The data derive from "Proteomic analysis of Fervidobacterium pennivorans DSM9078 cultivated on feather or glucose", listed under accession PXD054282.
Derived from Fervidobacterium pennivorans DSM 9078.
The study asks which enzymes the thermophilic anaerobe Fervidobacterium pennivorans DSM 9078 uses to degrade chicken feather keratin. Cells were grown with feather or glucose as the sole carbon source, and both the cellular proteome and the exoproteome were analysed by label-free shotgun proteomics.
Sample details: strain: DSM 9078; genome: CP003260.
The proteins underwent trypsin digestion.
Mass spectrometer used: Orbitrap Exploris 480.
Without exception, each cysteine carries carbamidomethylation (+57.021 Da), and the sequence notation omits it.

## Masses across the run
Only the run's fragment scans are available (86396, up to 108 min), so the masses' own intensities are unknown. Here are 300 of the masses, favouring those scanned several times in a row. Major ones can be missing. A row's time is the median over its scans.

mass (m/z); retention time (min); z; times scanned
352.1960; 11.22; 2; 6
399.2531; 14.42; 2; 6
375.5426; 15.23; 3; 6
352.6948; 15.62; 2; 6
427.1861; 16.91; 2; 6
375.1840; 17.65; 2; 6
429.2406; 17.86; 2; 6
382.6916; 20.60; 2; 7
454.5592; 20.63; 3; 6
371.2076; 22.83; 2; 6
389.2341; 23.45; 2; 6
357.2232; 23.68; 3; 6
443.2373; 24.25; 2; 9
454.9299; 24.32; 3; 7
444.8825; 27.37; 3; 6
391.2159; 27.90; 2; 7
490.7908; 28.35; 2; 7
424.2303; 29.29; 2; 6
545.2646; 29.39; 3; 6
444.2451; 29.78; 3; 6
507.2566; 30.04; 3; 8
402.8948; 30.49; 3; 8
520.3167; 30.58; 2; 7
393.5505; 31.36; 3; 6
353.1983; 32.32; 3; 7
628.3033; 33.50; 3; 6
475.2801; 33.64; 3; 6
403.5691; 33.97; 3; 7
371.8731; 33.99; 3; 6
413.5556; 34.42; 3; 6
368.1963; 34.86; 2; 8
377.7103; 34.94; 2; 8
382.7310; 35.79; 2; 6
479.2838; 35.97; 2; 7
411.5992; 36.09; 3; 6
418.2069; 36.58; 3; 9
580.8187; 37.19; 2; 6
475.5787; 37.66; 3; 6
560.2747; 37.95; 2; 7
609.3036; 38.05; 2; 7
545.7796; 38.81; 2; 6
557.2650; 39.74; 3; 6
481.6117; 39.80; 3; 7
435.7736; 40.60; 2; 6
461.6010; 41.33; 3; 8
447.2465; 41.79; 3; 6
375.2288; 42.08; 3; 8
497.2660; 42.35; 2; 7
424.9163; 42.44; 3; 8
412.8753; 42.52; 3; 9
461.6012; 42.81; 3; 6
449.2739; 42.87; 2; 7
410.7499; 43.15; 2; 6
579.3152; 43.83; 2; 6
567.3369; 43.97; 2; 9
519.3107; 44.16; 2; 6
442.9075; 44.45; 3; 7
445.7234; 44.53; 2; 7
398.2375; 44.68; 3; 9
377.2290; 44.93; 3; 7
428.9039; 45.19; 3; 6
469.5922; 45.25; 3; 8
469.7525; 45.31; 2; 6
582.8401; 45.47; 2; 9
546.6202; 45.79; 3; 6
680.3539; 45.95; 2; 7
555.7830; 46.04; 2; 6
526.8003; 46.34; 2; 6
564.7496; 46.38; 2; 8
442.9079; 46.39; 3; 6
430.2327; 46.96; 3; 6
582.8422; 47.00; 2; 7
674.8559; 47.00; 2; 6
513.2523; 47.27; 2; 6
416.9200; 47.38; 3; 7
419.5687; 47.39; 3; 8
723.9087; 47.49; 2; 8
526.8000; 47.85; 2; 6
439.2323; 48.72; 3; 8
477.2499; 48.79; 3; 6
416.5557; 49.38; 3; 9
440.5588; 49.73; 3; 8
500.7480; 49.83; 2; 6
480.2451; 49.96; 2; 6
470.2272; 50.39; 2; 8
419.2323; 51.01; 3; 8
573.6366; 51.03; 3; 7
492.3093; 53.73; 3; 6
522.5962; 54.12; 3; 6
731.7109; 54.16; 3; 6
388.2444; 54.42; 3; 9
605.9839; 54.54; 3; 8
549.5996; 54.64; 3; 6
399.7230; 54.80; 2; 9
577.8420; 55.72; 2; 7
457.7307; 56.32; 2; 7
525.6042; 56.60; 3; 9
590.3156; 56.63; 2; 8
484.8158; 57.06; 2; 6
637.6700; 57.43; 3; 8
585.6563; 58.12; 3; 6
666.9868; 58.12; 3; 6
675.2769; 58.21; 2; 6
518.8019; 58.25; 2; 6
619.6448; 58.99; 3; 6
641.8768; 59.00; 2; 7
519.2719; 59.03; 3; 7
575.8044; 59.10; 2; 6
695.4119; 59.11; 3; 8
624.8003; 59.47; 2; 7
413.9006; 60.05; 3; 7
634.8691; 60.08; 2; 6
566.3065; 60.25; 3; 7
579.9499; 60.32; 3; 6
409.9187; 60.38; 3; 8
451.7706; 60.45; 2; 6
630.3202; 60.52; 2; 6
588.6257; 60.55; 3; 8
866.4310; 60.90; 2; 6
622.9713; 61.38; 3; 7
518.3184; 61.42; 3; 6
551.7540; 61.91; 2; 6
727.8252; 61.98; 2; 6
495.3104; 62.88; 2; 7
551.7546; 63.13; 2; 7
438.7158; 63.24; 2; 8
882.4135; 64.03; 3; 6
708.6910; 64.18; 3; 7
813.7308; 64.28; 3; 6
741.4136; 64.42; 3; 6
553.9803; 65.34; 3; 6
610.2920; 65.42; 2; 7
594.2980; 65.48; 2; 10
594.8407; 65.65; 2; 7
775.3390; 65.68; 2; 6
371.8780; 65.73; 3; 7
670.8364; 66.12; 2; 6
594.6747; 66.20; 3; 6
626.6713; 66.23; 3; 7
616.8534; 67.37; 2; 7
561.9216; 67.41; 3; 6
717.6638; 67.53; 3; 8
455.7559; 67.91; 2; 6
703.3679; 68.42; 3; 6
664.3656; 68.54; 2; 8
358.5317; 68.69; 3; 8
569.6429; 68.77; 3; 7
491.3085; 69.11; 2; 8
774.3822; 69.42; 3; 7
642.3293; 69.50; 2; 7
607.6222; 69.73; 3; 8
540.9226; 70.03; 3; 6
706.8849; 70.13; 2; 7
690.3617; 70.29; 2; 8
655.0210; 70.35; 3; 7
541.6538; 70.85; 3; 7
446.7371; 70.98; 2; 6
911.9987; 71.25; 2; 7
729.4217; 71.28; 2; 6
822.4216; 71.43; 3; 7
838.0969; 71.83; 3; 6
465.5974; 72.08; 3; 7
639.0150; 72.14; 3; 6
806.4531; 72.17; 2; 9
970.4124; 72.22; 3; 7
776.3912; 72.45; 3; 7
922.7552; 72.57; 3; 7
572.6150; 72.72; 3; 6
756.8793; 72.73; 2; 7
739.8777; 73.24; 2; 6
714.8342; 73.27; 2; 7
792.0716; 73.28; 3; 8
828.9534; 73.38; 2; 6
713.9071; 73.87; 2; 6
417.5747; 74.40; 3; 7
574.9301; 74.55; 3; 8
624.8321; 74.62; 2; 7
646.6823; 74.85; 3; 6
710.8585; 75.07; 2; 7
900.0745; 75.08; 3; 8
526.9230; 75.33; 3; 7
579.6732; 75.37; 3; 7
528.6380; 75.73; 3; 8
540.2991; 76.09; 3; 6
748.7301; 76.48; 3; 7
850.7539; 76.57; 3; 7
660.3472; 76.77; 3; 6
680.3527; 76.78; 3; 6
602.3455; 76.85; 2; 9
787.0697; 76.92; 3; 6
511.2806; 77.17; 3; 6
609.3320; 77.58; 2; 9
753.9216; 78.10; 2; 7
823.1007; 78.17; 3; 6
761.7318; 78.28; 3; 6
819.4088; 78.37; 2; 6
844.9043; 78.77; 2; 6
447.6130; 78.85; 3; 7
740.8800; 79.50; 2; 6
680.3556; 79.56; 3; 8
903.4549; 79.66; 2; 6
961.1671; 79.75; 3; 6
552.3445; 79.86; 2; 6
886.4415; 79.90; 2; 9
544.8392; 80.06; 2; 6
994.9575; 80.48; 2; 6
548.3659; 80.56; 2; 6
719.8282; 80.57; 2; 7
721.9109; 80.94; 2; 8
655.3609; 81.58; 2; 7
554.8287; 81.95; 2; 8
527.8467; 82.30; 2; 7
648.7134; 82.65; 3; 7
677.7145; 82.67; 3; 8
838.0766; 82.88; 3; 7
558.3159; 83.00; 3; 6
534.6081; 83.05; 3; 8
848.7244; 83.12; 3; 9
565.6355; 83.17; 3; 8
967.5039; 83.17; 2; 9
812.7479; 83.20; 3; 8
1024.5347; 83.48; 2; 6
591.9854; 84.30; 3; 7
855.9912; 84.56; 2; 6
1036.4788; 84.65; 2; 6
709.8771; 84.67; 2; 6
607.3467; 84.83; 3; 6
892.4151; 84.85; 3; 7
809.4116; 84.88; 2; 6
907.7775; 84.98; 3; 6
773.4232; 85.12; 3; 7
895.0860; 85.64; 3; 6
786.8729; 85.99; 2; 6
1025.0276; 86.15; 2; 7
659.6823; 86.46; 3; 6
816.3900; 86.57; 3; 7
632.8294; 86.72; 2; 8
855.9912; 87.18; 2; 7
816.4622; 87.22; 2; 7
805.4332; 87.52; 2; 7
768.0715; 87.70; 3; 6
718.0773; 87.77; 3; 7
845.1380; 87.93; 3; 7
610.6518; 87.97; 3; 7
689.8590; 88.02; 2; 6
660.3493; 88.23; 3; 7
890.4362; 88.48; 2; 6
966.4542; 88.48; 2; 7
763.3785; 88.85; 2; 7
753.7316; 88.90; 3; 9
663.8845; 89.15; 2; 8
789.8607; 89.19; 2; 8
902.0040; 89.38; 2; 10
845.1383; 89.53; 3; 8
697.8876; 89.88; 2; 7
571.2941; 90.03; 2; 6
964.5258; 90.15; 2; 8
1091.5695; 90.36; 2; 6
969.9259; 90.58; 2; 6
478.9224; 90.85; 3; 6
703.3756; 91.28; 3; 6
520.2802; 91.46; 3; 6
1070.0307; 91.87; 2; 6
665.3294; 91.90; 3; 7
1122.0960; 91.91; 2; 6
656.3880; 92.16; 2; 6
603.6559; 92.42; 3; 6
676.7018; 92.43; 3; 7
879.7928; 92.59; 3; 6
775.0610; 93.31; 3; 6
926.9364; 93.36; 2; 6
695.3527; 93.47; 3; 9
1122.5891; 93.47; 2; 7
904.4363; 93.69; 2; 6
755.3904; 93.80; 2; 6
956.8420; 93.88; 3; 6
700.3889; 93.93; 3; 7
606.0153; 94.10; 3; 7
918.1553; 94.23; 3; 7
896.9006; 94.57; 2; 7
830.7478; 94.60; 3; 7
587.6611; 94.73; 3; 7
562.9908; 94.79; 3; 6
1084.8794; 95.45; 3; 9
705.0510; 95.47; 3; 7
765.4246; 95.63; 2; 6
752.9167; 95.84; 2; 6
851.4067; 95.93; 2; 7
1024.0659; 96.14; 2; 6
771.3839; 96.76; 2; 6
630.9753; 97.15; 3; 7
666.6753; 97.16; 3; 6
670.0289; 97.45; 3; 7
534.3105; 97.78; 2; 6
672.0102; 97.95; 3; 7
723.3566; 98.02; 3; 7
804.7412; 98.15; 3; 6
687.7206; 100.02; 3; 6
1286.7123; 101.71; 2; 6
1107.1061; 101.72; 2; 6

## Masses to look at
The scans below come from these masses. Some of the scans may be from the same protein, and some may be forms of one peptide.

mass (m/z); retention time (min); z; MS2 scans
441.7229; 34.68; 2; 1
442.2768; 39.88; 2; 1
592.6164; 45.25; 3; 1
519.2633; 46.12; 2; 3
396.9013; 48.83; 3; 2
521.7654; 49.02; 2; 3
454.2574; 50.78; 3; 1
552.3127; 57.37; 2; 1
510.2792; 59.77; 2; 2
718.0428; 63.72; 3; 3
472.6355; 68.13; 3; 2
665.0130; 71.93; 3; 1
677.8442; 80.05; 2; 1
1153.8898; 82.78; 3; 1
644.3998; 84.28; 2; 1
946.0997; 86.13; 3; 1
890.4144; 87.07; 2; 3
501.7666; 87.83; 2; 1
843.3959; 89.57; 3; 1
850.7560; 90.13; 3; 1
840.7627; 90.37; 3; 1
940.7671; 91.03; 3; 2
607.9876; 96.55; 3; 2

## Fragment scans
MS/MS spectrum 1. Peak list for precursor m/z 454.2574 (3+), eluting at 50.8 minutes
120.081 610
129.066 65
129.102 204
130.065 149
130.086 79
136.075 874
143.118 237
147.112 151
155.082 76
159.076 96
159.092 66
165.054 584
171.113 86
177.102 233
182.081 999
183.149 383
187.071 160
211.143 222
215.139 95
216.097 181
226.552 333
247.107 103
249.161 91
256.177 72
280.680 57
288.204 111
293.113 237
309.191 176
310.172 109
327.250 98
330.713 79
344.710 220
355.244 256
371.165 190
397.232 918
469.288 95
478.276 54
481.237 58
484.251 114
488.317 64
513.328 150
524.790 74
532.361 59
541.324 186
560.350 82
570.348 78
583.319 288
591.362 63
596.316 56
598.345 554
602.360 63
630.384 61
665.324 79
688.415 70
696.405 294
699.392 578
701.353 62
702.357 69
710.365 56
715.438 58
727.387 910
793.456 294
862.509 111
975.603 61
Possible sequences:
1. QALDAFLNKNVK 90%
Peaks accounted for:
m/z 120.081: immonium F
m/z 129.102: y1-H2O
m/z 147.112: y1
m/z 862.509: y7
m/z 130.086: y1-NH3
m/z 524.790: y9 2+
m/z 488.317: y4
m/z 602.360: y5
m/z 715.438: y6
m/z 481.237: b5-H2O

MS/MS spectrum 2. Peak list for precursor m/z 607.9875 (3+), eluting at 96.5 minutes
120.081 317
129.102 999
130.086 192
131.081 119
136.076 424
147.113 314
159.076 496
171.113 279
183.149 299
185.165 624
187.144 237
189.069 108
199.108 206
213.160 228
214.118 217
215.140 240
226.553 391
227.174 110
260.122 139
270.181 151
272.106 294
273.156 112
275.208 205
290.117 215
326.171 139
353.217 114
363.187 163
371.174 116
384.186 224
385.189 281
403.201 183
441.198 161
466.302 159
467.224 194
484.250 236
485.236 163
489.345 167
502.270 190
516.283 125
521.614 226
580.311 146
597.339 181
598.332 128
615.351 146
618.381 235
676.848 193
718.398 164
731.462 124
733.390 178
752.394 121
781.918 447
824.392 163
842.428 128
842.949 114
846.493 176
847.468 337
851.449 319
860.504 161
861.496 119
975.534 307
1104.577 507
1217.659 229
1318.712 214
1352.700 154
Possible sequences:
1. TGTPIDDYLKEILSEK 99%
Peaks accounted for:
m/z 129.102: y1-H2O
m/z 159.076: b2
m/z 781.918: y13 2+
m/z 136.076: immonium Y
m/z 147.113: y1
m/z 521.614: y13 3+
m/z 676.848: y11 2+
m/z 130.086: y1-NH3
m/z 733.390: y12 2+
m/z 846.493: y7
m/z 718.398: y6
m/z 363.187: y3
m/z 441.198: int(PIDD)
m/z 1352.700: y11
m/z 326.171: int(PID)
m/z 260.122: b3
m/z 131.081: a2

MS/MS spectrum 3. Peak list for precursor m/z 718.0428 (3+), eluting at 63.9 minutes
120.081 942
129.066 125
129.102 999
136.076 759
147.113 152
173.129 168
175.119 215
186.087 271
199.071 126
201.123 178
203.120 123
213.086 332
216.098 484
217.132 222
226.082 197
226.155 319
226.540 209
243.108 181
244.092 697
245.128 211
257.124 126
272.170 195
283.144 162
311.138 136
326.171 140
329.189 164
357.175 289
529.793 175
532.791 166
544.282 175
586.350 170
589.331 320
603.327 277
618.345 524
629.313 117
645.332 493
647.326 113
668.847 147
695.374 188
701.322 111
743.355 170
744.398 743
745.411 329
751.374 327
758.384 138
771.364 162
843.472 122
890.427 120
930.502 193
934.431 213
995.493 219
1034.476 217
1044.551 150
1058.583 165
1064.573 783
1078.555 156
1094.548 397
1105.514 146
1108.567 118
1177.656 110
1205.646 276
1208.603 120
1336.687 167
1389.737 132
Possible sequences:
1. LSGEQHVPFINSVVTNTPGR 99%
Peaks accounted for:
m/z 120.081: immonium F
m/z 744.398: y7
m/z 645.332: y6
m/z 751.374: b7
m/z 995.493: b9
m/z 175.119: y1
m/z 930.502: y9
m/z 201.123: b2
m/z 544.282: y5
m/z 173.129: a2
m/z 329.189: y3
m/z 1044.551: y10
m/z 843.472: y8
m/z 1108.567: b10
Likely co-fragmented peptide: KENAQEAYLAGSFNGWNPR (3+, m/z 718.01): y2 272.170, y5 629.313, y6 743.355, b7 771.364, y7 890.427, b8 934.431, y9 1034.476, y10 1105.514

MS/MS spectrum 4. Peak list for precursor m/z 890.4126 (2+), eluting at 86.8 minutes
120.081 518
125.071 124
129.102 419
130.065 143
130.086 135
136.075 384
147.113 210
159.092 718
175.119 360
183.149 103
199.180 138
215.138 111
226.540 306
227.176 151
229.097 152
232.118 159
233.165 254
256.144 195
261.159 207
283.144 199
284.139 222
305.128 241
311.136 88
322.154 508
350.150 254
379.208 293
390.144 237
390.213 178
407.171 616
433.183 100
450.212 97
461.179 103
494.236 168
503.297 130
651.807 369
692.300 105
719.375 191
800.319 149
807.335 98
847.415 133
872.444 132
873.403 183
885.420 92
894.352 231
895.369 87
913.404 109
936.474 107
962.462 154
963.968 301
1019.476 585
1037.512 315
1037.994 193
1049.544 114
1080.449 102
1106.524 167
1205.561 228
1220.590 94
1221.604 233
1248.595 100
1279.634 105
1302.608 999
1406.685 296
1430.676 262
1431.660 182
Possible sequences:
1. WYGAPWGGADSEIGWK 99%
Peaks accounted for:
m/z 1302.608: y12
m/z 159.092: immonium W
m/z 407.171: b3
m/z 1019.476: y10
m/z 322.154: a2
m/z 129.102: y1-H2O
m/z 136.075: immonium Y
m/z 651.807: y12 2+
m/z 1430.676: y14
m/z 350.150: b2
m/z 1205.561: y11
m/z 284.139: int(PW)
m/z 147.113: y1
m/z 256.144: int(PW-CO)
m/z 719.375: y6
m/z 390.213: y3
m/z 962.462: y9
m/z 130.086: y1-NH3
m/z 503.297: y4

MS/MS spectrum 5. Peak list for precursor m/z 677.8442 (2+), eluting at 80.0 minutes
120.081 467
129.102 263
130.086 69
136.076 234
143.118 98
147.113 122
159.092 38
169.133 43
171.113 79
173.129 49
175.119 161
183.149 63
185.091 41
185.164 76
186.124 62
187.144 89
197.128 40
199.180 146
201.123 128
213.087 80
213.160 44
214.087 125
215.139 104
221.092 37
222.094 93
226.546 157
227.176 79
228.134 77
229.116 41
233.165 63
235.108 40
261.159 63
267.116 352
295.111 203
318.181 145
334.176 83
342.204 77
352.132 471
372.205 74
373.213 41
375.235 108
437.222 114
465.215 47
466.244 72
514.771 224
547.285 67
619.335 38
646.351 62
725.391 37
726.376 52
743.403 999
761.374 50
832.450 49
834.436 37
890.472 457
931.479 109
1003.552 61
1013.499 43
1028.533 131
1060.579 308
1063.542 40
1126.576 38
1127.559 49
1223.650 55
Possible sequences:
1. MYGLFPVGDTVR 99%
Peaks accounted for:
m/z 743.403: y7
m/z 352.132: b3
m/z 120.081: immonium F
m/z 890.472: y8
m/z 267.116: a2
m/z 1060.579: y10
m/z 136.076: immonium Y
m/z 295.111: b2
m/z 175.119: y1
m/z 318.181: int(GLF)
m/z 201.123: int(TV)
m/z 437.222: y8-NH3 2+
m/z 375.235: y3
m/z 143.118: int(GL-CO)
m/z 334.176: int(YGL)
m/z 171.113: int(GL)
m/z 372.205: y7 2+
m/z 547.285: y5
m/z 233.165: int(LF-CO)
m/z 261.159: int(LF)
m/z 646.351: y6
m/z 1003.552: y9
m/z 1223.650: y11
m/z 726.376: y7-NH3
m/z 173.129: int(TV-CO)
m/z 465.215: b4
m/z 169.133: int(PV-CO)
m/z 197.128: int(PV)
m/z 221.092: int(YG)
m/z 725.391: y7-H2O

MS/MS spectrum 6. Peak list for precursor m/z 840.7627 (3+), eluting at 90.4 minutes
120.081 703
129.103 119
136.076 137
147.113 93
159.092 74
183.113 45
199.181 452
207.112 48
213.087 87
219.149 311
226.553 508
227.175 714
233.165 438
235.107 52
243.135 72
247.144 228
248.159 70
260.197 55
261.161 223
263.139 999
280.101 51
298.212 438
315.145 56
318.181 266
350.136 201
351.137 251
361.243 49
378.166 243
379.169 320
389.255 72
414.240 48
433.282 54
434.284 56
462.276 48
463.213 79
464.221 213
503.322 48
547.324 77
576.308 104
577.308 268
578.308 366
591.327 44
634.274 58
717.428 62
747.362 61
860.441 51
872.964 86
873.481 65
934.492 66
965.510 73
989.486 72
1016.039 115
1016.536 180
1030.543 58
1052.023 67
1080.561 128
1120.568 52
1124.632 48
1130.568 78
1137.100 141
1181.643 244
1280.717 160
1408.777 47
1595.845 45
Possible sequences:
1. FLGVSEYEWQVGGVNHGIWLTK picked at isotope +1 99%
Peaks accounted for:
m/z 120.081: immonium F
m/z 233.165: a2
m/z 318.181: b3
m/z 1181.643: y11
m/z 261.161: b2
m/z 1280.717: y12
m/z 136.076: immonium Y
m/z 129.103: y1-H2O
m/z 147.113: y1
m/z 547.324: y4
m/z 159.092: immonium W
m/z 248.159: y2
m/z 1052.023: y18 2+
m/z 717.428: y6
m/z 361.243: y3
m/z 1124.632: y10
m/z 1408.777: y13
m/z 591.327: y11 2+

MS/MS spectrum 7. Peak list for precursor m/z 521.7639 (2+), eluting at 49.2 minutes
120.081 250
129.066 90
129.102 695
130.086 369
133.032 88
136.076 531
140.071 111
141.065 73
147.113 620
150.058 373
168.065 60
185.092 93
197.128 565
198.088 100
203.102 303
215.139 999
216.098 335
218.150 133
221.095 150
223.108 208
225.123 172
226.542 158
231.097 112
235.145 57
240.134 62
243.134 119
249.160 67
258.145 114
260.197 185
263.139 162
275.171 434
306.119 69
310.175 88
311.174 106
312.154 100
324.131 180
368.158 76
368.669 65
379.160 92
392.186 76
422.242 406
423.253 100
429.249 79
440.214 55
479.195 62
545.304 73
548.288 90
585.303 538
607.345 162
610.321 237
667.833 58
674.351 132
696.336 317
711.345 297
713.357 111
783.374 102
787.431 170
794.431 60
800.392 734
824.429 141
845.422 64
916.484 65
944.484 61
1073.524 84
Possible sequences:
1. ELSQYFGAK 99%
Peaks accounted for:
m/z 215.139: a2
m/z 800.392: y7
m/z 129.102: y1-H2O
m/z 147.113: y1
m/z 585.303: y5
m/z 136.076: immonium Y
m/z 275.171: y3
m/z 422.242: y4
m/z 130.086: y1-NH3
m/z 216.098: int(SQ)
m/z 696.336: y6-NH3
m/z 120.081: immonium F
m/z 225.123: b2-H2O
m/z 218.150: y2
m/z 243.134: b2
m/z 258.145: y3-NH3
m/z 713.357: y6
m/z 783.374: y7-NH3
m/z 312.154: b3-H2O
m/z 198.088: int(SQ-H2O)
m/z 379.160: int(SQY)
m/z 129.066: int(GA)
m/z 368.158: int(YFG)
m/z 392.186: y7-NH3 2+
m/z 440.214: b4-H2O

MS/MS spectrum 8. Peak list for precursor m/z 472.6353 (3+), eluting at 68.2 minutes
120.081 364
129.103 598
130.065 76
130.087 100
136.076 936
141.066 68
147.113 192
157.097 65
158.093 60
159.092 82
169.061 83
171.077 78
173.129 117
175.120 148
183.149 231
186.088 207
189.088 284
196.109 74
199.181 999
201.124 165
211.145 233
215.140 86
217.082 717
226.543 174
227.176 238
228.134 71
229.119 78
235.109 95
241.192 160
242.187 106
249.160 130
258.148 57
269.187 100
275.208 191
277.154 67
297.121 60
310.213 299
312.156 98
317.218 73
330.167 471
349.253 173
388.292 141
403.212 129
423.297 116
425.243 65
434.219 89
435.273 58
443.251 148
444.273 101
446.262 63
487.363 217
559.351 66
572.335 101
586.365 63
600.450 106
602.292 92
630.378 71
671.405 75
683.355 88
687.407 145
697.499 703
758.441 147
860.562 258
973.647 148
Possible sequences:
1. LISELYPIVIKK 99%
Peaks accounted for:
m/z 199.181: a2
m/z 136.076: immonium Y
m/z 697.499: y6
m/z 129.103: y1-H2O
m/z 330.167: int(ISE)
m/z 310.213: int(PIV)
m/z 860.562: y7
m/z 227.176: b2
m/z 487.363: y4
m/z 147.113: y1
m/z 275.208: y2
m/z 349.253: y6 2+
m/z 443.251: b4
m/z 973.647: y8
m/z 388.292: y3
m/z 423.297: int(PIVI)
m/z 600.450: y5
m/z 130.087: y1-NH3
m/z 312.156: int(ISE-H2O)
m/z 425.243: b4-H2O
m/z 586.365: y10-H2O 2+

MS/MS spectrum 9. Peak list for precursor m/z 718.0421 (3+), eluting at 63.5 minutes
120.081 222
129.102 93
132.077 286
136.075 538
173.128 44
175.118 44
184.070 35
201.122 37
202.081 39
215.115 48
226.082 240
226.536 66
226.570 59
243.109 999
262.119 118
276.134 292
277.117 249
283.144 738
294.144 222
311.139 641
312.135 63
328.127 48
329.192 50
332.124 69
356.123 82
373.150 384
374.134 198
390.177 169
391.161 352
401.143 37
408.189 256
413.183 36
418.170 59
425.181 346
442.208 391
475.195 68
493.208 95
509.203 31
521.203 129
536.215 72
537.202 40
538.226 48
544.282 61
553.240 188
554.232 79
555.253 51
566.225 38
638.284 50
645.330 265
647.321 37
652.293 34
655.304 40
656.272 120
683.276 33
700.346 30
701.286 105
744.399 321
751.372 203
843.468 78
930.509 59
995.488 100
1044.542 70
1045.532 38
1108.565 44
The same precursor as scan 3 and at about the same time. Recurring here: that scan's y1, y3, y5, y6, y7, y8, y9 and y10.
Possible sequences:
1. LSGEQHVPFINSVVTNTPGR 99%
Peaks accounted for:
m/z 744.399: y7
m/z 645.330: y6
m/z 120.081: immonium F
m/z 751.372: b7
m/z 995.488: b9
m/z 843.468: y8
m/z 1044.542: y10
m/z 544.282: y5
m/z 930.509: y9
m/z 329.192: y3
m/z 215.115: y2-NH3
m/z 173.128: a2
m/z 1108.565: b10
m/z 175.118: y1
m/z 201.122: b2
m/z 652.293: b6

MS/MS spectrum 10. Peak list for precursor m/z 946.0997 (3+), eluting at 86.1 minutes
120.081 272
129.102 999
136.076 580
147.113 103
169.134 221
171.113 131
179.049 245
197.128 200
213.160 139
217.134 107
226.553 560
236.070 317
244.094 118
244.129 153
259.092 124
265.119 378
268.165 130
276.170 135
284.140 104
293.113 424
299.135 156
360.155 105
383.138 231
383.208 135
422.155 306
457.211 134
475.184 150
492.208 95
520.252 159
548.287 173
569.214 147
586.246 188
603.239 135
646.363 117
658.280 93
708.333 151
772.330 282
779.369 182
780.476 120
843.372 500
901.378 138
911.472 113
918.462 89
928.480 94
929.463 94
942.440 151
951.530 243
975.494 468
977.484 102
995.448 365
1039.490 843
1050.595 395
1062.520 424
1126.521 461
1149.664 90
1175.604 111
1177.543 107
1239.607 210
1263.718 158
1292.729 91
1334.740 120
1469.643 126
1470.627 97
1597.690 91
Possible sequences:
1. YEEFKPSNPFDDQLSPVAWEM[Oxidation]YK 50%
2. YEEFKPSNPFDDQISPVAWEM[Oxidation]YK 50%
The I/L forms fit the peaks equally well.
Fragments explained for the first candidate:
m/z 129.102: y1-H2O
m/z 1039.490: y8
m/z 136.076: immonium Y
m/z 843.372: y6
m/z 975.494: y8-CH4SO
m/z 1126.521: y9
m/z 293.113: b2
m/z 1062.520: y9-CH4SO
m/z 265.119: a2
m/z 995.448: b8
m/z 422.155: b3
m/z 772.330: y5
m/z 120.081: immonium F
m/z 169.134: int(PV-CO)
m/z 1239.607: y10
m/z 197.128: int(PV)
m/z 586.246: y4
m/z 779.369: y6-CH4SO
m/z 520.252: y8 2+
m/z 299.135: int(PSN)
m/z 942.440: y7
m/z 708.333: y5-CH4SO
m/z 475.184: int(PFDD)
m/z 603.239: int(PFDDQ)
m/z 276.170: int(FK)
m/z 457.211: y3
m/z 268.165: int(PVA)
m/z 259.092: int(EE)
m/z 244.094: int(DQ)
m/z 1175.604: y10-CH4SO
m/z 360.155: int(PFD)
m/z 147.113: y1
m/z 658.280: int(PSNPFD)
m/z 1597.690: b13
Likely co-fragmented peptide: GLEDGSANVVTSIVVNYR (2+, m/z 946.99): b2 171.113, y8 951.530, y9 1050.595, y10 1149.664, y12 1334.740

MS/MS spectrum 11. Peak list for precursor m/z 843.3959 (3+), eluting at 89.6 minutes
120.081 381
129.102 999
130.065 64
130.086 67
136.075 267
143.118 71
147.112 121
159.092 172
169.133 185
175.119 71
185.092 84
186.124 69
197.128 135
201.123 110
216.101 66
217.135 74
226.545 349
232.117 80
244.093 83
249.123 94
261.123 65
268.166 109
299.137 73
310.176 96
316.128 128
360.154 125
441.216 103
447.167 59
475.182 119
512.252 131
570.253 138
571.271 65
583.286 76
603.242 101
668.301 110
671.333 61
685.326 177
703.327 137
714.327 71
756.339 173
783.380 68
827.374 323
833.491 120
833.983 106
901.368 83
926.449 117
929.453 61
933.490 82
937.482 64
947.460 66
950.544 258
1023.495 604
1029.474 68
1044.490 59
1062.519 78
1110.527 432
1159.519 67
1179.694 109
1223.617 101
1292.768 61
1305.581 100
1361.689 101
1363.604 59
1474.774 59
Possible sequences:
1. EFKPSNPFDDQLSPVAWEMYK 70%
2. EFKPSNPFDDQISPVAWEMYK 30%
The I/L forms fit the peaks equally well.
Fragments explained for the first candidate:
m/z 129.102: y1-H2O
m/z 1023.495: y8
m/z 1110.527: y9
m/z 120.081: immonium F
m/z 827.374: y6
m/z 136.075: immonium Y
m/z 169.133: int(PV-CO)
m/z 685.326: b6-H2O
m/z 756.339: y5
m/z 159.092: immonium W
m/z 570.253: y4
m/z 197.128: int(PV)
m/z 512.252: y8 2+
m/z 316.128: int(WE)
m/z 360.154: int(PFD)
m/z 147.112: y1
m/z 475.182: int(PFDD)
m/z 926.449: y7
m/z 201.123: int(LS)
m/z 268.166: int(PVA)
m/z 441.216: y3
m/z 603.242: int(PFDDQ)
m/z 1223.617: y10
m/z 1305.581: b11
m/z 310.176: y2
m/z 249.123: a2
m/z 185.092: int(PS)
m/z 244.093: int(DQ)
m/z 583.286: int(PVAWE)
m/z 299.137: int(PSN)
m/z 714.327: int(PVAWEM)
m/z 130.086: y1-NH3
m/z 947.460: b8
m/z 929.453: b8-H2O
m/z 447.167: int(WEM)
m/z 1044.490: b18 2+

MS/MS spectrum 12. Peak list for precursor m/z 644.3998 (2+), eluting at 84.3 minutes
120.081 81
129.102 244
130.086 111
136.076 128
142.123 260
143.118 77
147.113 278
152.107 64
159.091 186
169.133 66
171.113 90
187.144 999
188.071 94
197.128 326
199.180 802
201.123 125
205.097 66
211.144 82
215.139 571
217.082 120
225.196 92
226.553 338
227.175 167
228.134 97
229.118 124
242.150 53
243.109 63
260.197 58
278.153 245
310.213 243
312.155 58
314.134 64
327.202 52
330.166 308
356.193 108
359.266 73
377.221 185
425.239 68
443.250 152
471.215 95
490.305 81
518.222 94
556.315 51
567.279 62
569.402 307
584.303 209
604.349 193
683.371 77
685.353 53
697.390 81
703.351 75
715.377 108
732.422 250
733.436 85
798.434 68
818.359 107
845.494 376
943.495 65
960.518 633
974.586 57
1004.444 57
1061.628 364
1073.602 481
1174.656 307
Compared with scan 8, this peptide measures about 128.10 Da lighter. Recurring here: scan 8's b2, b4 and y1. Shifted by that mass: scan 8's y3 to 260.197 (y2 here), y4 to 359.266 (y3 here), y6 to 569.402 (y5 here).
Possible sequences:
1. LISELYPIVIK 99%
Peaks accounted for:
m/z 199.180: a2
m/z 1061.628: y9
m/z 330.166: int(ISE)
m/z 569.402: y5
m/z 147.113: y1
m/z 129.102: y1-H2O
m/z 310.213: int(PIV)
m/z 227.175: b2
m/z 443.250: b4
m/z 136.076: immonium Y
m/z 130.086: y1-NH3
m/z 359.266: y3
m/z 798.434: b7-H2O
m/z 425.239: b4-H2O
m/z 260.197: y2
m/z 312.155: int(ISE-H2O)
m/z 974.586: y8
Likely co-fragmented peptide: ITLDLQNIVMK (2+, m/z 644.37): b2 215.139, y2 278.153, y3 377.221, y4 490.305, y5 604.349, y7 845.494, y8 960.518, y9 1073.602, y10 1174.656

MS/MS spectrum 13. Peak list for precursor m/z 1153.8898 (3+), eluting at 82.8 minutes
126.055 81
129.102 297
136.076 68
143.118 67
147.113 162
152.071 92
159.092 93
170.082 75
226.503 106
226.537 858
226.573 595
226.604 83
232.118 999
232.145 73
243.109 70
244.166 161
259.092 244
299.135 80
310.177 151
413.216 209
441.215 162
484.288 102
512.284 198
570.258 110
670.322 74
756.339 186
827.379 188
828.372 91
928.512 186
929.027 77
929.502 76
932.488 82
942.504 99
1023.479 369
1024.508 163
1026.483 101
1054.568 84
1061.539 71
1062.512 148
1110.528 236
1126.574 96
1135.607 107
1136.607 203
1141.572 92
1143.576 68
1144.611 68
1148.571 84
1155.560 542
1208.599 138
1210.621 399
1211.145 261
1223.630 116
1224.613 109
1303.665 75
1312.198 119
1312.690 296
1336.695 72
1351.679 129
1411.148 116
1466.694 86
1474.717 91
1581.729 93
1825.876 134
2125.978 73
Possible sequences:
1. VAQNVKYEEFKPSNPFDDQLSPVAWEMYK 50%
2. VAQNVKYEEFKPSNPFDDQISPVAWEMYK 50%
The I/L forms fit the peaks equally well.
Fragments explained for the first candidate:
m/z 129.102: y1-H2O
m/z 1110.528: y9
m/z 413.216: b4
m/z 512.284: b5
m/z 827.379: y6
m/z 756.339: y5
m/z 441.215: y3
m/z 147.113: y1
m/z 310.177: y2
m/z 1208.599: b10
m/z 1825.876: y15
m/z 1351.679: y11
m/z 1223.630: y10
m/z 570.258: y4
m/z 484.288: a5
m/z 1581.729: y13
m/z 159.092: immonium W
m/z 1474.717: y24 2+
m/z 1466.694: y12
m/z 932.488: b8
m/z 299.135: int(PSN)
m/z 1336.695: b11
m/z 1061.539: b9
m/z 136.076: immonium Y
m/z 143.118: a2

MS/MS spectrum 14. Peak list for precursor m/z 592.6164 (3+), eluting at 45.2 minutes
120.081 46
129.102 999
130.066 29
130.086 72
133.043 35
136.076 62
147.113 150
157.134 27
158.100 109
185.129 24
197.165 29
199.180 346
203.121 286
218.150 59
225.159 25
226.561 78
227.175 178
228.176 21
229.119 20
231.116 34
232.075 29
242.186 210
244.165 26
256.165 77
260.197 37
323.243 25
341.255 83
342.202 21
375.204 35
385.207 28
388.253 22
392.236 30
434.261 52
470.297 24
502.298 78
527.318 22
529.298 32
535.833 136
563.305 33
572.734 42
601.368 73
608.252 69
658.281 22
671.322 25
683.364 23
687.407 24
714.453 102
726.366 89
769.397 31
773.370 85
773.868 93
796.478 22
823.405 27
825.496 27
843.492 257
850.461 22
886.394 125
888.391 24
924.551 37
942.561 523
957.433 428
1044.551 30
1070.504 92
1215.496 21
Possible sequences:
1. MVGFCHGHYGVEALAK 90%
Peaks accounted for:
m/z 129.102: y1-H2O
m/z 203.121: a2
m/z 147.113: y1
m/z 773.868: y14 2+ isotope
m/z 773.370: y14 2+
m/z 130.086: y1-NH3
m/z 136.076: immonium Y
m/z 218.150: y2
m/z 120.081: immonium F
m/z 133.043: immonium C(cam)
m/z 231.116: b2
m/z 1044.551: y10
m/z 671.322: y12 2+
m/z 687.407: y7
m/z 850.461: y8
Likely co-fragmented peptide: ILACYESSLK (2+, m/z 592.31): b2 227.175, y2 260.197, y4 434.261, y5 563.305, y6 726.366, y7 886.394, y8 957.433

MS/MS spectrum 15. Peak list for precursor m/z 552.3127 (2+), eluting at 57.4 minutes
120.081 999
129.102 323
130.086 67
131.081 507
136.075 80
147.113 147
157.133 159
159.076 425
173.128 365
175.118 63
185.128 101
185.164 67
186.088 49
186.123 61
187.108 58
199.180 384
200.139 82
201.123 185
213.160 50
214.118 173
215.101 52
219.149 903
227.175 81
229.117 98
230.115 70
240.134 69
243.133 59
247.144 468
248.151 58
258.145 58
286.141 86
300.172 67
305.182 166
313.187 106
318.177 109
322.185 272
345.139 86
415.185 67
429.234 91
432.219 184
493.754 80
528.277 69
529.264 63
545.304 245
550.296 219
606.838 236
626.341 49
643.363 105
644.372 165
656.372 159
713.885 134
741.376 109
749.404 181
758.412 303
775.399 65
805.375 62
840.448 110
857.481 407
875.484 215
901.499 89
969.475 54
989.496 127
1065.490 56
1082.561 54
Possible sequences:
1. FVVNVLNNGK 99%
Peaks accounted for:
m/z 120.081: immonium F
m/z 219.149: a2
m/z 247.144: b2
m/z 857.481: y8
m/z 129.102: y1-H2O
m/z 758.412: y7
m/z 545.304: y5
m/z 432.219: y4
m/z 214.118: int(VN)
m/z 644.372: y6
m/z 147.113: y1
m/z 318.177: y3
m/z 313.187: int(VVN)
m/z 528.277: y5-NH3
m/z 185.164: int(VL-CO)
m/z 130.086: y1-NH3
m/z 186.123: y2-H2O
m/z 187.108: y2-NH3
m/z 213.160: int(VL)

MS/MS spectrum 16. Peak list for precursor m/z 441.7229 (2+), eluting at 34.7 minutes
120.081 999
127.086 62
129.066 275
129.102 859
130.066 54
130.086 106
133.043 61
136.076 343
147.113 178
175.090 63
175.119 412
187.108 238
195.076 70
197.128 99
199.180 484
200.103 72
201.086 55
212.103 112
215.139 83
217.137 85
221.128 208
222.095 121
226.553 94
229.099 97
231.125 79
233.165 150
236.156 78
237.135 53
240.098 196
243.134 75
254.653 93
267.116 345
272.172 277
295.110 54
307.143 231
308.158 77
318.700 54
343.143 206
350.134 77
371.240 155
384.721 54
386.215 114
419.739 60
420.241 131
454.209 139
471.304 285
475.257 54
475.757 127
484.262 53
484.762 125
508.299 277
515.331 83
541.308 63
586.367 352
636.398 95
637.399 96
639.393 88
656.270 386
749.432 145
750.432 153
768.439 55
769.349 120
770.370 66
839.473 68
Possible sequences:
1. IISDFCK 98%
Peaks accounted for:
m/z 120.081: immonium F
m/z 129.102: y1-H2O
m/z 199.180: a2
m/z 656.270: y5
m/z 307.143: y2
m/z 147.113: y1
m/z 454.209: y3
m/z 769.349: y6
m/z 130.086: y1-NH3
m/z 350.134: int(SDF)
m/z 133.043: immonium C(cam)

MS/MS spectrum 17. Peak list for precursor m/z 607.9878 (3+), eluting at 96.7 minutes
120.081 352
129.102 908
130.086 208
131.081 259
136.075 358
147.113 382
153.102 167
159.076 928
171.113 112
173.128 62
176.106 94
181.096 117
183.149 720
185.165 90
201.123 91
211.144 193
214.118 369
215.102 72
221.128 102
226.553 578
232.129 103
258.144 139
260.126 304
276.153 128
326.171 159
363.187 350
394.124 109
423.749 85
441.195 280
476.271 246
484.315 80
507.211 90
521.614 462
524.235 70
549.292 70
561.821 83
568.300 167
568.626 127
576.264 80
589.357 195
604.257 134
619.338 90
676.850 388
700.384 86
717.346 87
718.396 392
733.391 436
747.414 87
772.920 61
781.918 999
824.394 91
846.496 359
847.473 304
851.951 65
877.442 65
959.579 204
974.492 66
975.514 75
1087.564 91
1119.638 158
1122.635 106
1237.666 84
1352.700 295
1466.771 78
The same precursor as scan 2 and at about the same time. Recurring here: that scan's y3, y6, y7, y11, y11 2+, y12 2+, y13 2+ and y13 3+.
Possible sequences:
1. TGTPIDDYLKEILSEK 99%
Peaks accounted for:
m/z 781.918: y13 2+
m/z 159.076: b2
m/z 129.102: y1-H2O
m/z 183.149: int(PI-CO)
m/z 521.614: y13 3+
m/z 733.391: y12 2+
m/z 718.396: y6
m/z 676.850: y11 2+
m/z 147.113: y1
m/z 846.496: y7
m/z 136.075: immonium Y
m/z 363.187: y3
m/z 260.126: b3
m/z 1352.700: y11
m/z 441.195: int(PIDD)
m/z 131.081: a2
m/z 476.271: y4
m/z 130.086: y1-NH3
m/z 959.579: y8
m/z 589.357: y5
m/z 211.144: int(PI)
m/z 326.171: int(PID)
m/z 258.144: y2-H2O
m/z 604.257: int(PIDDY)
m/z 276.153: y2
m/z 394.124: int(DDY)
m/z 1122.635: y9
m/z 232.129: a3
m/z 201.123: int(LS)
m/z 507.211: int(IDDY)
m/z 619.338: y10 2+
m/z 717.346: int(PIDDYL)
m/z 700.384: y6-H2O
m/z 423.749: y7 2+
m/z 1237.666: y10
m/z 561.821: y9 2+
m/z 484.315: int(LKEI)
m/z 851.951: y15-H2O 2+
m/z 173.128: int(LS-CO)
m/z 772.920: y13-H2O 2+

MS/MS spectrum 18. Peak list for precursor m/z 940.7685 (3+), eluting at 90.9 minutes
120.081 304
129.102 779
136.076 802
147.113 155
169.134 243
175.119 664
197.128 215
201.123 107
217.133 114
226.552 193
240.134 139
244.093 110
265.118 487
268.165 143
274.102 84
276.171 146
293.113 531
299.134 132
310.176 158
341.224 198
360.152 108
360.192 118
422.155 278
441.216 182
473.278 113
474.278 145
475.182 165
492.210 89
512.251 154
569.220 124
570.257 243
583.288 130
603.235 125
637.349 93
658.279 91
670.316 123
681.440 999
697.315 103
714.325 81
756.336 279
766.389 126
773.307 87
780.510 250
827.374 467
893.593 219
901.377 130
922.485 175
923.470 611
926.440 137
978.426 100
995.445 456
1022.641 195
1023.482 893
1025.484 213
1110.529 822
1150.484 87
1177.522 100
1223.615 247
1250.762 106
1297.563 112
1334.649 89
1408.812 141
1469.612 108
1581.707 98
Possible sequences:
1. YEEFKPSNPFDDQLSPVAWEMYK 50%
2. YEEFKPSNPFDDQISPVAWEMYK 50%
The I/L forms fit the peaks equally well.
Fragments explained for the first candidate:
m/z 1023.482: y8
m/z 1110.529: y9
m/z 136.076: immonium Y
m/z 129.102: y1-H2O
m/z 293.113: b2
m/z 265.118: a2
m/z 827.374: y6
m/z 995.445: b8
m/z 120.081: immonium F
m/z 756.336: y5
m/z 422.155: b3
m/z 1223.615: y10
m/z 169.134: int(PV-CO)
m/z 570.257: y4
m/z 197.128: int(PV)
m/z 441.216: y3
m/z 475.182: int(PFDD)
m/z 310.176: y2
m/z 147.113: y1
m/z 512.251: y8 2+
m/z 276.171: int(FK)
m/z 268.165: int(PVA)
m/z 926.440: y7
m/z 299.134: int(PSN)
m/z 583.288: int(PVAWE)
m/z 569.220: b4
m/z 244.093: int(DQ)
m/z 360.152: int(PFD)
m/z 1469.612: b12
m/z 201.123: int(LS)
m/z 697.315: b5
m/z 978.426: b8-NH3
m/z 1581.707: y13
m/z 658.279: int(PSNPFD)
m/z 1334.649: y11-NH3
m/z 714.325: int(PVAWEM)
Likely co-fragmented peptide: EKYNIEEEDFISADLELVPALKPR (3+, m/z 940.15): y1 175.119, y6 681.440, y7 780.510, y8 893.593, b9 1150.484, b10 1297.563, y13 1408.812

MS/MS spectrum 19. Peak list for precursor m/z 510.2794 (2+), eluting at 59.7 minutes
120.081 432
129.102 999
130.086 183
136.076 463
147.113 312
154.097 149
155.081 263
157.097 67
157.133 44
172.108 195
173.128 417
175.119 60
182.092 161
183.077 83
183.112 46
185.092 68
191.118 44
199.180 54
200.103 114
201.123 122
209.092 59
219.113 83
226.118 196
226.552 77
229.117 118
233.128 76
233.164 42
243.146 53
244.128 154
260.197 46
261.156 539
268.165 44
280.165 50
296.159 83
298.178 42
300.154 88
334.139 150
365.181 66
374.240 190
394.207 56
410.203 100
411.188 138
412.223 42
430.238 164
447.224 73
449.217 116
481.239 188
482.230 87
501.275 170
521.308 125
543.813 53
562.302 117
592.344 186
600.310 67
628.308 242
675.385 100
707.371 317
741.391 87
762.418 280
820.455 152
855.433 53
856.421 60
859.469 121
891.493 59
Relative to scan 1, the neutral mass is about 341.21 Da lighter. Shared peaks include scan 1's y1. Shifted by that mass: that scan's y5 to 261.156 (y2 here), y6 to 374.240 (y3 here), y7 to 521.308 (y4 here).
Possible sequences:
1. QALDAFLNK 99%
Peaks accounted for:
m/z 129.102: y1-H2O
m/z 261.156: y2
m/z 120.081: immonium F
m/z 707.371: y6
m/z 147.113: y1
m/z 628.308: b6-H2O
m/z 172.108: a2
m/z 374.240: y3
m/z 481.239: b5-H2O
m/z 592.344: y5
m/z 130.086: y1-NH3
m/z 501.275: precursor-H2O 2+
m/z 182.092: b2-H2O
m/z 244.128: y2-NH3
m/z 820.455: y7
m/z 334.139: int(DAF)
m/z 411.188: b4-NH3
m/z 521.308: y4
m/z 201.123: int(LD-CO)
m/z 229.117: int(LD)
m/z 200.103: b2
m/z 410.203: b4-H2O
m/z 300.154: int(ALD)
m/z 741.391: b7-H2O
m/z 219.113: int(AF)
m/z 183.077: b2-NH3
m/z 296.159: b3-NH3
m/z 447.224: int(LDAF)
m/z 856.421: b8-NH3
m/z 891.493: y8
m/z 855.433: b8-H2O
m/z 243.146: y2-H2O
m/z 191.118: int(AF-CO)

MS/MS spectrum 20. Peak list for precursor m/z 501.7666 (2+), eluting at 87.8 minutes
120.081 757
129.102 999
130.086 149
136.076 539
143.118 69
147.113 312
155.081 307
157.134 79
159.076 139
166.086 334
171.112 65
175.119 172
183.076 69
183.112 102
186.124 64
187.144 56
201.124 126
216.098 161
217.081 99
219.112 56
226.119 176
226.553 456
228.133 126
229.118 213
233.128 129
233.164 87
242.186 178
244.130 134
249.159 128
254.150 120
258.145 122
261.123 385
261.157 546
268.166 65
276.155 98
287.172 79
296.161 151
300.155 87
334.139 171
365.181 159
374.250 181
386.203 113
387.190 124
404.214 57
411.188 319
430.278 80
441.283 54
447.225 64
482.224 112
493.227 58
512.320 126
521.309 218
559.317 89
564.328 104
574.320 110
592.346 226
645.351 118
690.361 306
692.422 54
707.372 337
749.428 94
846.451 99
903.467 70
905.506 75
Relative to scan 19, the neutral mass is about 17.03 Da lighter. The peaks in common include that scan's y1, y2, y4, y5 and y6. Moved by the same mass: that scan's b2 to 183.076.
Possible sequences:
1. [Gln->pyro-Glu]-QALDAFLNK 99%
Peaks accounted for:
m/z 129.102: y1-H2O
m/z 120.081: immonium F
m/z 261.157: y2
m/z 707.372: y6
m/z 411.188: b4
m/z 147.113: y1
m/z 155.081: a2
m/z 592.346: y5
m/z 521.309: y4
m/z 334.139: int(DAF)
m/z 296.161: b3
m/z 130.086: y1-NH3
m/z 244.130: y2-NH3
m/z 482.224: b5
m/z 300.155: int(ALD)
m/z 183.076: b2
m/z 268.166: a3
m/z 447.225: int(LDAF)

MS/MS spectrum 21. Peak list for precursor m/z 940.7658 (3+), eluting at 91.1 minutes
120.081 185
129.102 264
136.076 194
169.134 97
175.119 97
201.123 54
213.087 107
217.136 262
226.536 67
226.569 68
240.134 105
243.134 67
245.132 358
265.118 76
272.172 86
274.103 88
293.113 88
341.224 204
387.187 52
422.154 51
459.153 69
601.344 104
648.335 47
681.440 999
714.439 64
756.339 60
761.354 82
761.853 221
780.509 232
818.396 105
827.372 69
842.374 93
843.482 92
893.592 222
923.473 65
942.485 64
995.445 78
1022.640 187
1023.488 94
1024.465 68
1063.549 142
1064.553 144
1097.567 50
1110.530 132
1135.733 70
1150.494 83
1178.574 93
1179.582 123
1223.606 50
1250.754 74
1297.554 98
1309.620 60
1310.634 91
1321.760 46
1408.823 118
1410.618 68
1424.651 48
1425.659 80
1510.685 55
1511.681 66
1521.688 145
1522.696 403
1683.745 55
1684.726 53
Possible sequences:
1. YEEFKPSNPFDDQLSPVAWEMYK 45%
2. YEEFKPSNPFDDQISPVAWEMYK 45%
The I/L forms fit the peaks equally well.
Fragments explained for the first candidate:
m/z 129.102: y1-H2O
m/z 136.076: immonium Y
m/z 120.081: immonium F
m/z 1110.530: y9
m/z 1023.488: y8
m/z 293.113: b2
m/z 995.445: b8
m/z 265.118: a2
m/z 827.372: y6
m/z 1024.465: b18-NH3 2+
m/z 756.339: y5
m/z 422.154: b3
m/z 1223.606: y10
Likely co-fragmented peptide: EKYNIEEEDFISADLELVPALKPR (3+, m/z 940.15): y1 175.119, y2 272.172, b5 648.335, y6 681.440, y7 780.509, y8 893.592, b9 1150.494, b10 1297.554, b14 1683.745

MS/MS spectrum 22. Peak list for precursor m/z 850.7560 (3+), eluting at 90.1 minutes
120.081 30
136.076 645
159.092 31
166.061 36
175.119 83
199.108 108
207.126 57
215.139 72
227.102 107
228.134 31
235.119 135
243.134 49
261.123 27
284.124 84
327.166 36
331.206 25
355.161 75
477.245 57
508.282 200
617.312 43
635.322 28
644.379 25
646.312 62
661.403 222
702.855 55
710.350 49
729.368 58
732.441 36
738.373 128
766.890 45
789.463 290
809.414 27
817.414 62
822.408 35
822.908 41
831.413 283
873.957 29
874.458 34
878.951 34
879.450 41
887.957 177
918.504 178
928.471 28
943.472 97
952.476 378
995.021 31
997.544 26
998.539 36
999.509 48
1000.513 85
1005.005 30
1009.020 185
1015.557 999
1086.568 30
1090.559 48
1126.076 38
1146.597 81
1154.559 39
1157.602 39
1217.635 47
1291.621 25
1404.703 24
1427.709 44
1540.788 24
Possible sequences:
1. GAVEGSDFVINTAMAGGHGYLDLVR picked at isotope +1 45%
Peaks accounted for:
m/z 136.076: immonium Y
m/z 831.413: y24 3+
m/z 175.119: y1
m/z 1157.602: y11
m/z 228.134: b3
m/z 120.081: immonium F
m/z 1086.568: y10

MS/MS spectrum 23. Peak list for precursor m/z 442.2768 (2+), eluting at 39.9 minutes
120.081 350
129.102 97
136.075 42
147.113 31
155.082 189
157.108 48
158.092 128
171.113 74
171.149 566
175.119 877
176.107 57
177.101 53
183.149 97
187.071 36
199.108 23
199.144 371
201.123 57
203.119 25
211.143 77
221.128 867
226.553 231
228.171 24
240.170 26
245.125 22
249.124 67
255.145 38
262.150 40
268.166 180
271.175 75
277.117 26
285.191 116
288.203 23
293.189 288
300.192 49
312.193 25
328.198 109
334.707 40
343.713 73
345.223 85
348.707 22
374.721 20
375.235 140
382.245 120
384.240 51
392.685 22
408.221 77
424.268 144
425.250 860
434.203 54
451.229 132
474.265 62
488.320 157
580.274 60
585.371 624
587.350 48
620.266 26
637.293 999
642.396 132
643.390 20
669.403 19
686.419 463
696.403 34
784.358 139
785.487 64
Possible sequences: unidentified
Several fragments fit a peptide of similar m/z: VVTPIISR (2+, m/z 442.78): y1 175.119, b2 199.144, y2 262.150, b3 300.192, y3 375.235, y4 488.320, y5 585.371, y6 686.419, y7 785.487

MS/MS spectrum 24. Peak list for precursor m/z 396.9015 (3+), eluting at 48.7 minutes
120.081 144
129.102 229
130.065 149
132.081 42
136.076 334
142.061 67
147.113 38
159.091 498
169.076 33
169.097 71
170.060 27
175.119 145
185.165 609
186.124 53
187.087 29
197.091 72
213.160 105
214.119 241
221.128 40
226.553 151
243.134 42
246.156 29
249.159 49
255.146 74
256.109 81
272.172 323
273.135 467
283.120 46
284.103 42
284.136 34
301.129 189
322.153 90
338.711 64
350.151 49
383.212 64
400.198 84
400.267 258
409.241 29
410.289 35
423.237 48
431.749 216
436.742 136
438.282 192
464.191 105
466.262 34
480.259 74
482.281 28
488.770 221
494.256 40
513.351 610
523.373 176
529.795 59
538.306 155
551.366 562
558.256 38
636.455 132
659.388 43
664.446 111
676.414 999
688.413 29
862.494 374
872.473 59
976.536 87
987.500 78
Possible sequences:
1. IVNWYLKPR 95%
Peaks accounted for:
m/z 676.414: y5
m/z 513.351: y4
m/z 185.165: a2
m/z 159.091: immonium W
m/z 273.135: int(NW-CO)
m/z 862.494: y6
m/z 136.076: immonium Y
m/z 272.172: y2
m/z 400.267: y3
m/z 214.119: int(VN)
m/z 488.770: y7 2+
m/z 431.749: y6 2+
m/z 301.129: int(NW)
m/z 538.306: y8 2+
m/z 175.119: y1
m/z 213.160: b2
m/z 464.191: int(NWY)
m/z 322.153: int(WY-CO)
m/z 976.536: y7
m/z 400.198: int(VNW)
m/z 255.146: y2-NH3
m/z 480.259: y7-NH3 2+
m/z 338.711: y5 2+
m/z 529.795: y8-NH3 2+
m/z 186.124: int(VN-CO)
m/z 350.151: int(WY)
m/z 423.237: y6-NH3 2+
m/z 659.388: y5-NH3

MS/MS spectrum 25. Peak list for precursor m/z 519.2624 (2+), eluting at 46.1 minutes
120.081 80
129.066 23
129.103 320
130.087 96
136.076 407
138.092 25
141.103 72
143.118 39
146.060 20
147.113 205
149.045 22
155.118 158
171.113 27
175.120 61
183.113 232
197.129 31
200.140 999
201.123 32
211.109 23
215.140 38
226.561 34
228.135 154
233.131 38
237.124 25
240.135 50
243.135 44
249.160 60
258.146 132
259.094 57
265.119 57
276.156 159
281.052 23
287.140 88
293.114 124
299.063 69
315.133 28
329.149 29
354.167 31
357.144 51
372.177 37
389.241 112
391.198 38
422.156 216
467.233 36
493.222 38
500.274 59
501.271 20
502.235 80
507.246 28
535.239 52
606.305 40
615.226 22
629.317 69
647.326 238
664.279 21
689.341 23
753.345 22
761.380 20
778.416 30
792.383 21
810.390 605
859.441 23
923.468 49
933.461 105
Possible sequences:
1. NLYEEIEK 99%
Peaks accounted for:
m/z 200.140: a2
m/z 810.390: y6
m/z 136.076: immonium Y
m/z 129.103: y1-H2O
m/z 647.326: y5
m/z 422.156: int(YEE)
m/z 147.113: y1
m/z 276.156: y2
m/z 228.135: b2
m/z 258.146: y2-H2O
m/z 293.114: int(YE)
m/z 389.241: y3
m/z 130.087: y1-NH3
m/z 502.235: b4-H2O
m/z 629.317: y5-H2O
m/z 500.274: y4-H2O
m/z 259.094: int(EE)
m/z 265.119: int(YE-CO)
m/z 535.239: int(LYEE)
m/z 923.468: y7
m/z 243.135: int(EI)
m/z 215.140: int(EI-CO)
m/z 391.198: b3
m/z 372.177: int(EEI)
m/z 354.167: int(EEI-H2O)
m/z 211.109: b2-NH3
m/z 792.383: y6-H2O

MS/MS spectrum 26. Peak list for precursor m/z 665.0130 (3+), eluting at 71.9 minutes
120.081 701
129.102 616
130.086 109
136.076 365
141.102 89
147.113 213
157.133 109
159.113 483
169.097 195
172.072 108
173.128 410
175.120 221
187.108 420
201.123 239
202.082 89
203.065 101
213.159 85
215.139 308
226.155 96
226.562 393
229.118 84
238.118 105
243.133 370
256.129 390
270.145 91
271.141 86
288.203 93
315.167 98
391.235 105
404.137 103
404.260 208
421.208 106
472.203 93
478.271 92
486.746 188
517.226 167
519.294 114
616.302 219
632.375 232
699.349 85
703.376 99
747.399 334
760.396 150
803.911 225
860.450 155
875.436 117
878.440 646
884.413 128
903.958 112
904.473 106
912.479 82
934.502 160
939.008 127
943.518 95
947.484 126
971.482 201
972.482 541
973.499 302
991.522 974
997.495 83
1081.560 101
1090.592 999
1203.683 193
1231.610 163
Possible sequences:
1. VSSLSDSNIVLMDIDKTR 99%
Peaks accounted for:
m/z 1090.592: y9
m/z 991.522: y8
m/z 878.440: y7
m/z 159.113: a2
m/z 187.108: b2
m/z 173.128: int(SL-CO)
m/z 256.129: b3-H2O
m/z 747.399: y6
m/z 201.123: int(SL)
m/z 632.375: y5
m/z 803.911: y14 2+
m/z 175.120: y1
m/z 404.260: y3
m/z 169.097: b2-H2O
m/z 1203.683: y10
m/z 860.450: y15 2+
m/z 760.396: y13 2+
m/z 947.484: y17 2+
m/z 519.294: y4
m/z 903.958: y16 2+
m/z 203.065: int(SD)
m/z 315.167: int(SNI)
m/z 202.082: int(SN)
m/z 213.159: int(IV)
m/z 229.118: int(DI)

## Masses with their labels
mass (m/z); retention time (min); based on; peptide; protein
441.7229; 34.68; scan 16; IISDFCK; Family 4 glycosyl hydrolase, alpha-galactosidase/6-phospho-beta-glucosidase (H9UCI4)
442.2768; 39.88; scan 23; unknown; -
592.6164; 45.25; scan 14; MVGFCHGHYGVEALAK; Family 4 glycosyl hydrolase, alpha-galactosidase/6-phospho-beta-glucosidase (H9UCI4)
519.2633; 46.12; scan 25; NLYEEIEK; Family 4 glycosyl hydrolase, alpha-galactosidase/6-phospho-beta-glucosidase (H9UCI4)
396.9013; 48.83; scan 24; IVNWYLKPR; Family 4 glycosyl hydrolase, alpha-galactosidase/6-phospho-beta-glucosidase (H9UCI4)
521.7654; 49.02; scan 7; ELSQYFGAK; Family 4 glycosyl hydrolase, alpha-galactosidase/6-phospho-beta-glucosidase (H9UCI4)
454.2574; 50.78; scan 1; QALDAFLNKNVK; Family 4 glycosyl hydrolase, alpha-galactosidase/6-phospho-beta-glucosidase (H9UCI4)
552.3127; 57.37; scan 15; FVVNVLNNGK; Family 4 glycosyl hydrolase, alpha-galactosidase/6-phospho-beta-glucosidase (H9UCI4)
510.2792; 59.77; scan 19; QALDAFLNK; Family 4 glycosyl hydrolase, alpha-galactosidase/6-phospho-beta-glucosidase (H9UCI4)
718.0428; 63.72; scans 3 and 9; LSGEQHVPFINSVVTNTPGR; Family 4 glycosyl hydrolase, alpha-galactosidase/6-phospho-beta-glucosidase (H9UCI4)
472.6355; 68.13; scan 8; LISELYPIVIKK; Family 4 glycosyl hydrolase, alpha-galactosidase/6-phospho-beta-glucosidase (H9UCI4)
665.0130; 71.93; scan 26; VSSLSDSNIVLMDIDKTR; Family 4 glycosyl hydrolase, alpha-galactosidase/6-phospho-beta-glucosidase (H9UCI4)
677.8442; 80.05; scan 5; MYGLFPVGDTVR; Family 4 glycosyl hydrolase, alpha-galactosidase/6-phospho-beta-glucosidase (H9UCI4)
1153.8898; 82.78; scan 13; VAQNVKYEEFKPSNPFDDQLSPVAWEMYK (I or L uncertain); Family 4 glycosyl hydrolase, alpha-galactosidase/6-phospho-beta-glucosidase (H9UCI4)
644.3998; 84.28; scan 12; LISELYPIVIK; Family 4 glycosyl hydrolase, alpha-galactosidase/6-phospho-beta-glucosidase (H9UCI4)
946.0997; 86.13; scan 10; YEEFKPSNPFDDQLSPVAWEM[Oxidation]YK (I or L uncertain); Family 4 glycosyl hydrolase, alpha-galactosidase/6-phospho-beta-glucosidase (H9UCI4)
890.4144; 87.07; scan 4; WYGAPWGGADSEIGWK; Family 4 glycosyl hydrolase, alpha-galactosidase/6-phospho-beta-glucosidase (H9UCI4)
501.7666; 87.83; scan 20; [Gln->pyro-Glu]-QALDAFLNK; Family 4 glycosyl hydrolase, alpha-galactosidase/6-phospho-beta-glucosidase (H9UCI4)
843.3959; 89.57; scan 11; EFKPSNPFDDQLSPVAWEMYK (I or L uncertain); Family 4 glycosyl hydrolase, alpha-galactosidase/6-phospho-beta-glucosidase (H9UCI4)
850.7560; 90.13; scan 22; GAVEGSDFVINTAMAGGHGYLDLVR picked at isotope +1 (only a guess); Family 4 glycosyl hydrolase, alpha-galactosidase/6-phospho-beta-glucosidase (H9UCI4), if the peptide is right
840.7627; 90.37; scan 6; FLGVSEYEWQVGGVNHGIWLTK picked at isotope +1; Family 4 glycosyl hydrolase, alpha-galactosidase/6-phospho-beta-glucosidase (H9UCI4)
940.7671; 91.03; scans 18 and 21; YEEFKPSNPFDDQLSPVAWEMYK (I or L uncertain); Family 4 glycosyl hydrolase, alpha-galactosidase/6-phospho-beta-glucosidase (H9UCI4)
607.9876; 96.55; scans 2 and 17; TGTPIDDYLKEILSEK; Family 4 glycosyl hydrolase, alpha-galactosidase/6-phospho-beta-glucosidase (H9UCI4)

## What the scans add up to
- Scans 1, 2, 3, 4, 5, 6, 7, 8, 9, 10, 11, 12, 13, 14, 15, 16, 17, 18, 19, 20, 21, 24, 25 and 26: 19 peptides of Family 4 glycosyl hydrolase, alpha-galactosidase/6-phospho-beta-glucosidase (Ferpe_1126, H9UCI4). These scans cover residues 22-46, 56-64, 172-209, 217-265, 281-296, 327-372, 404-412, 418-429 and 450-461 of its 469 residues. Scan 22 may belong here too.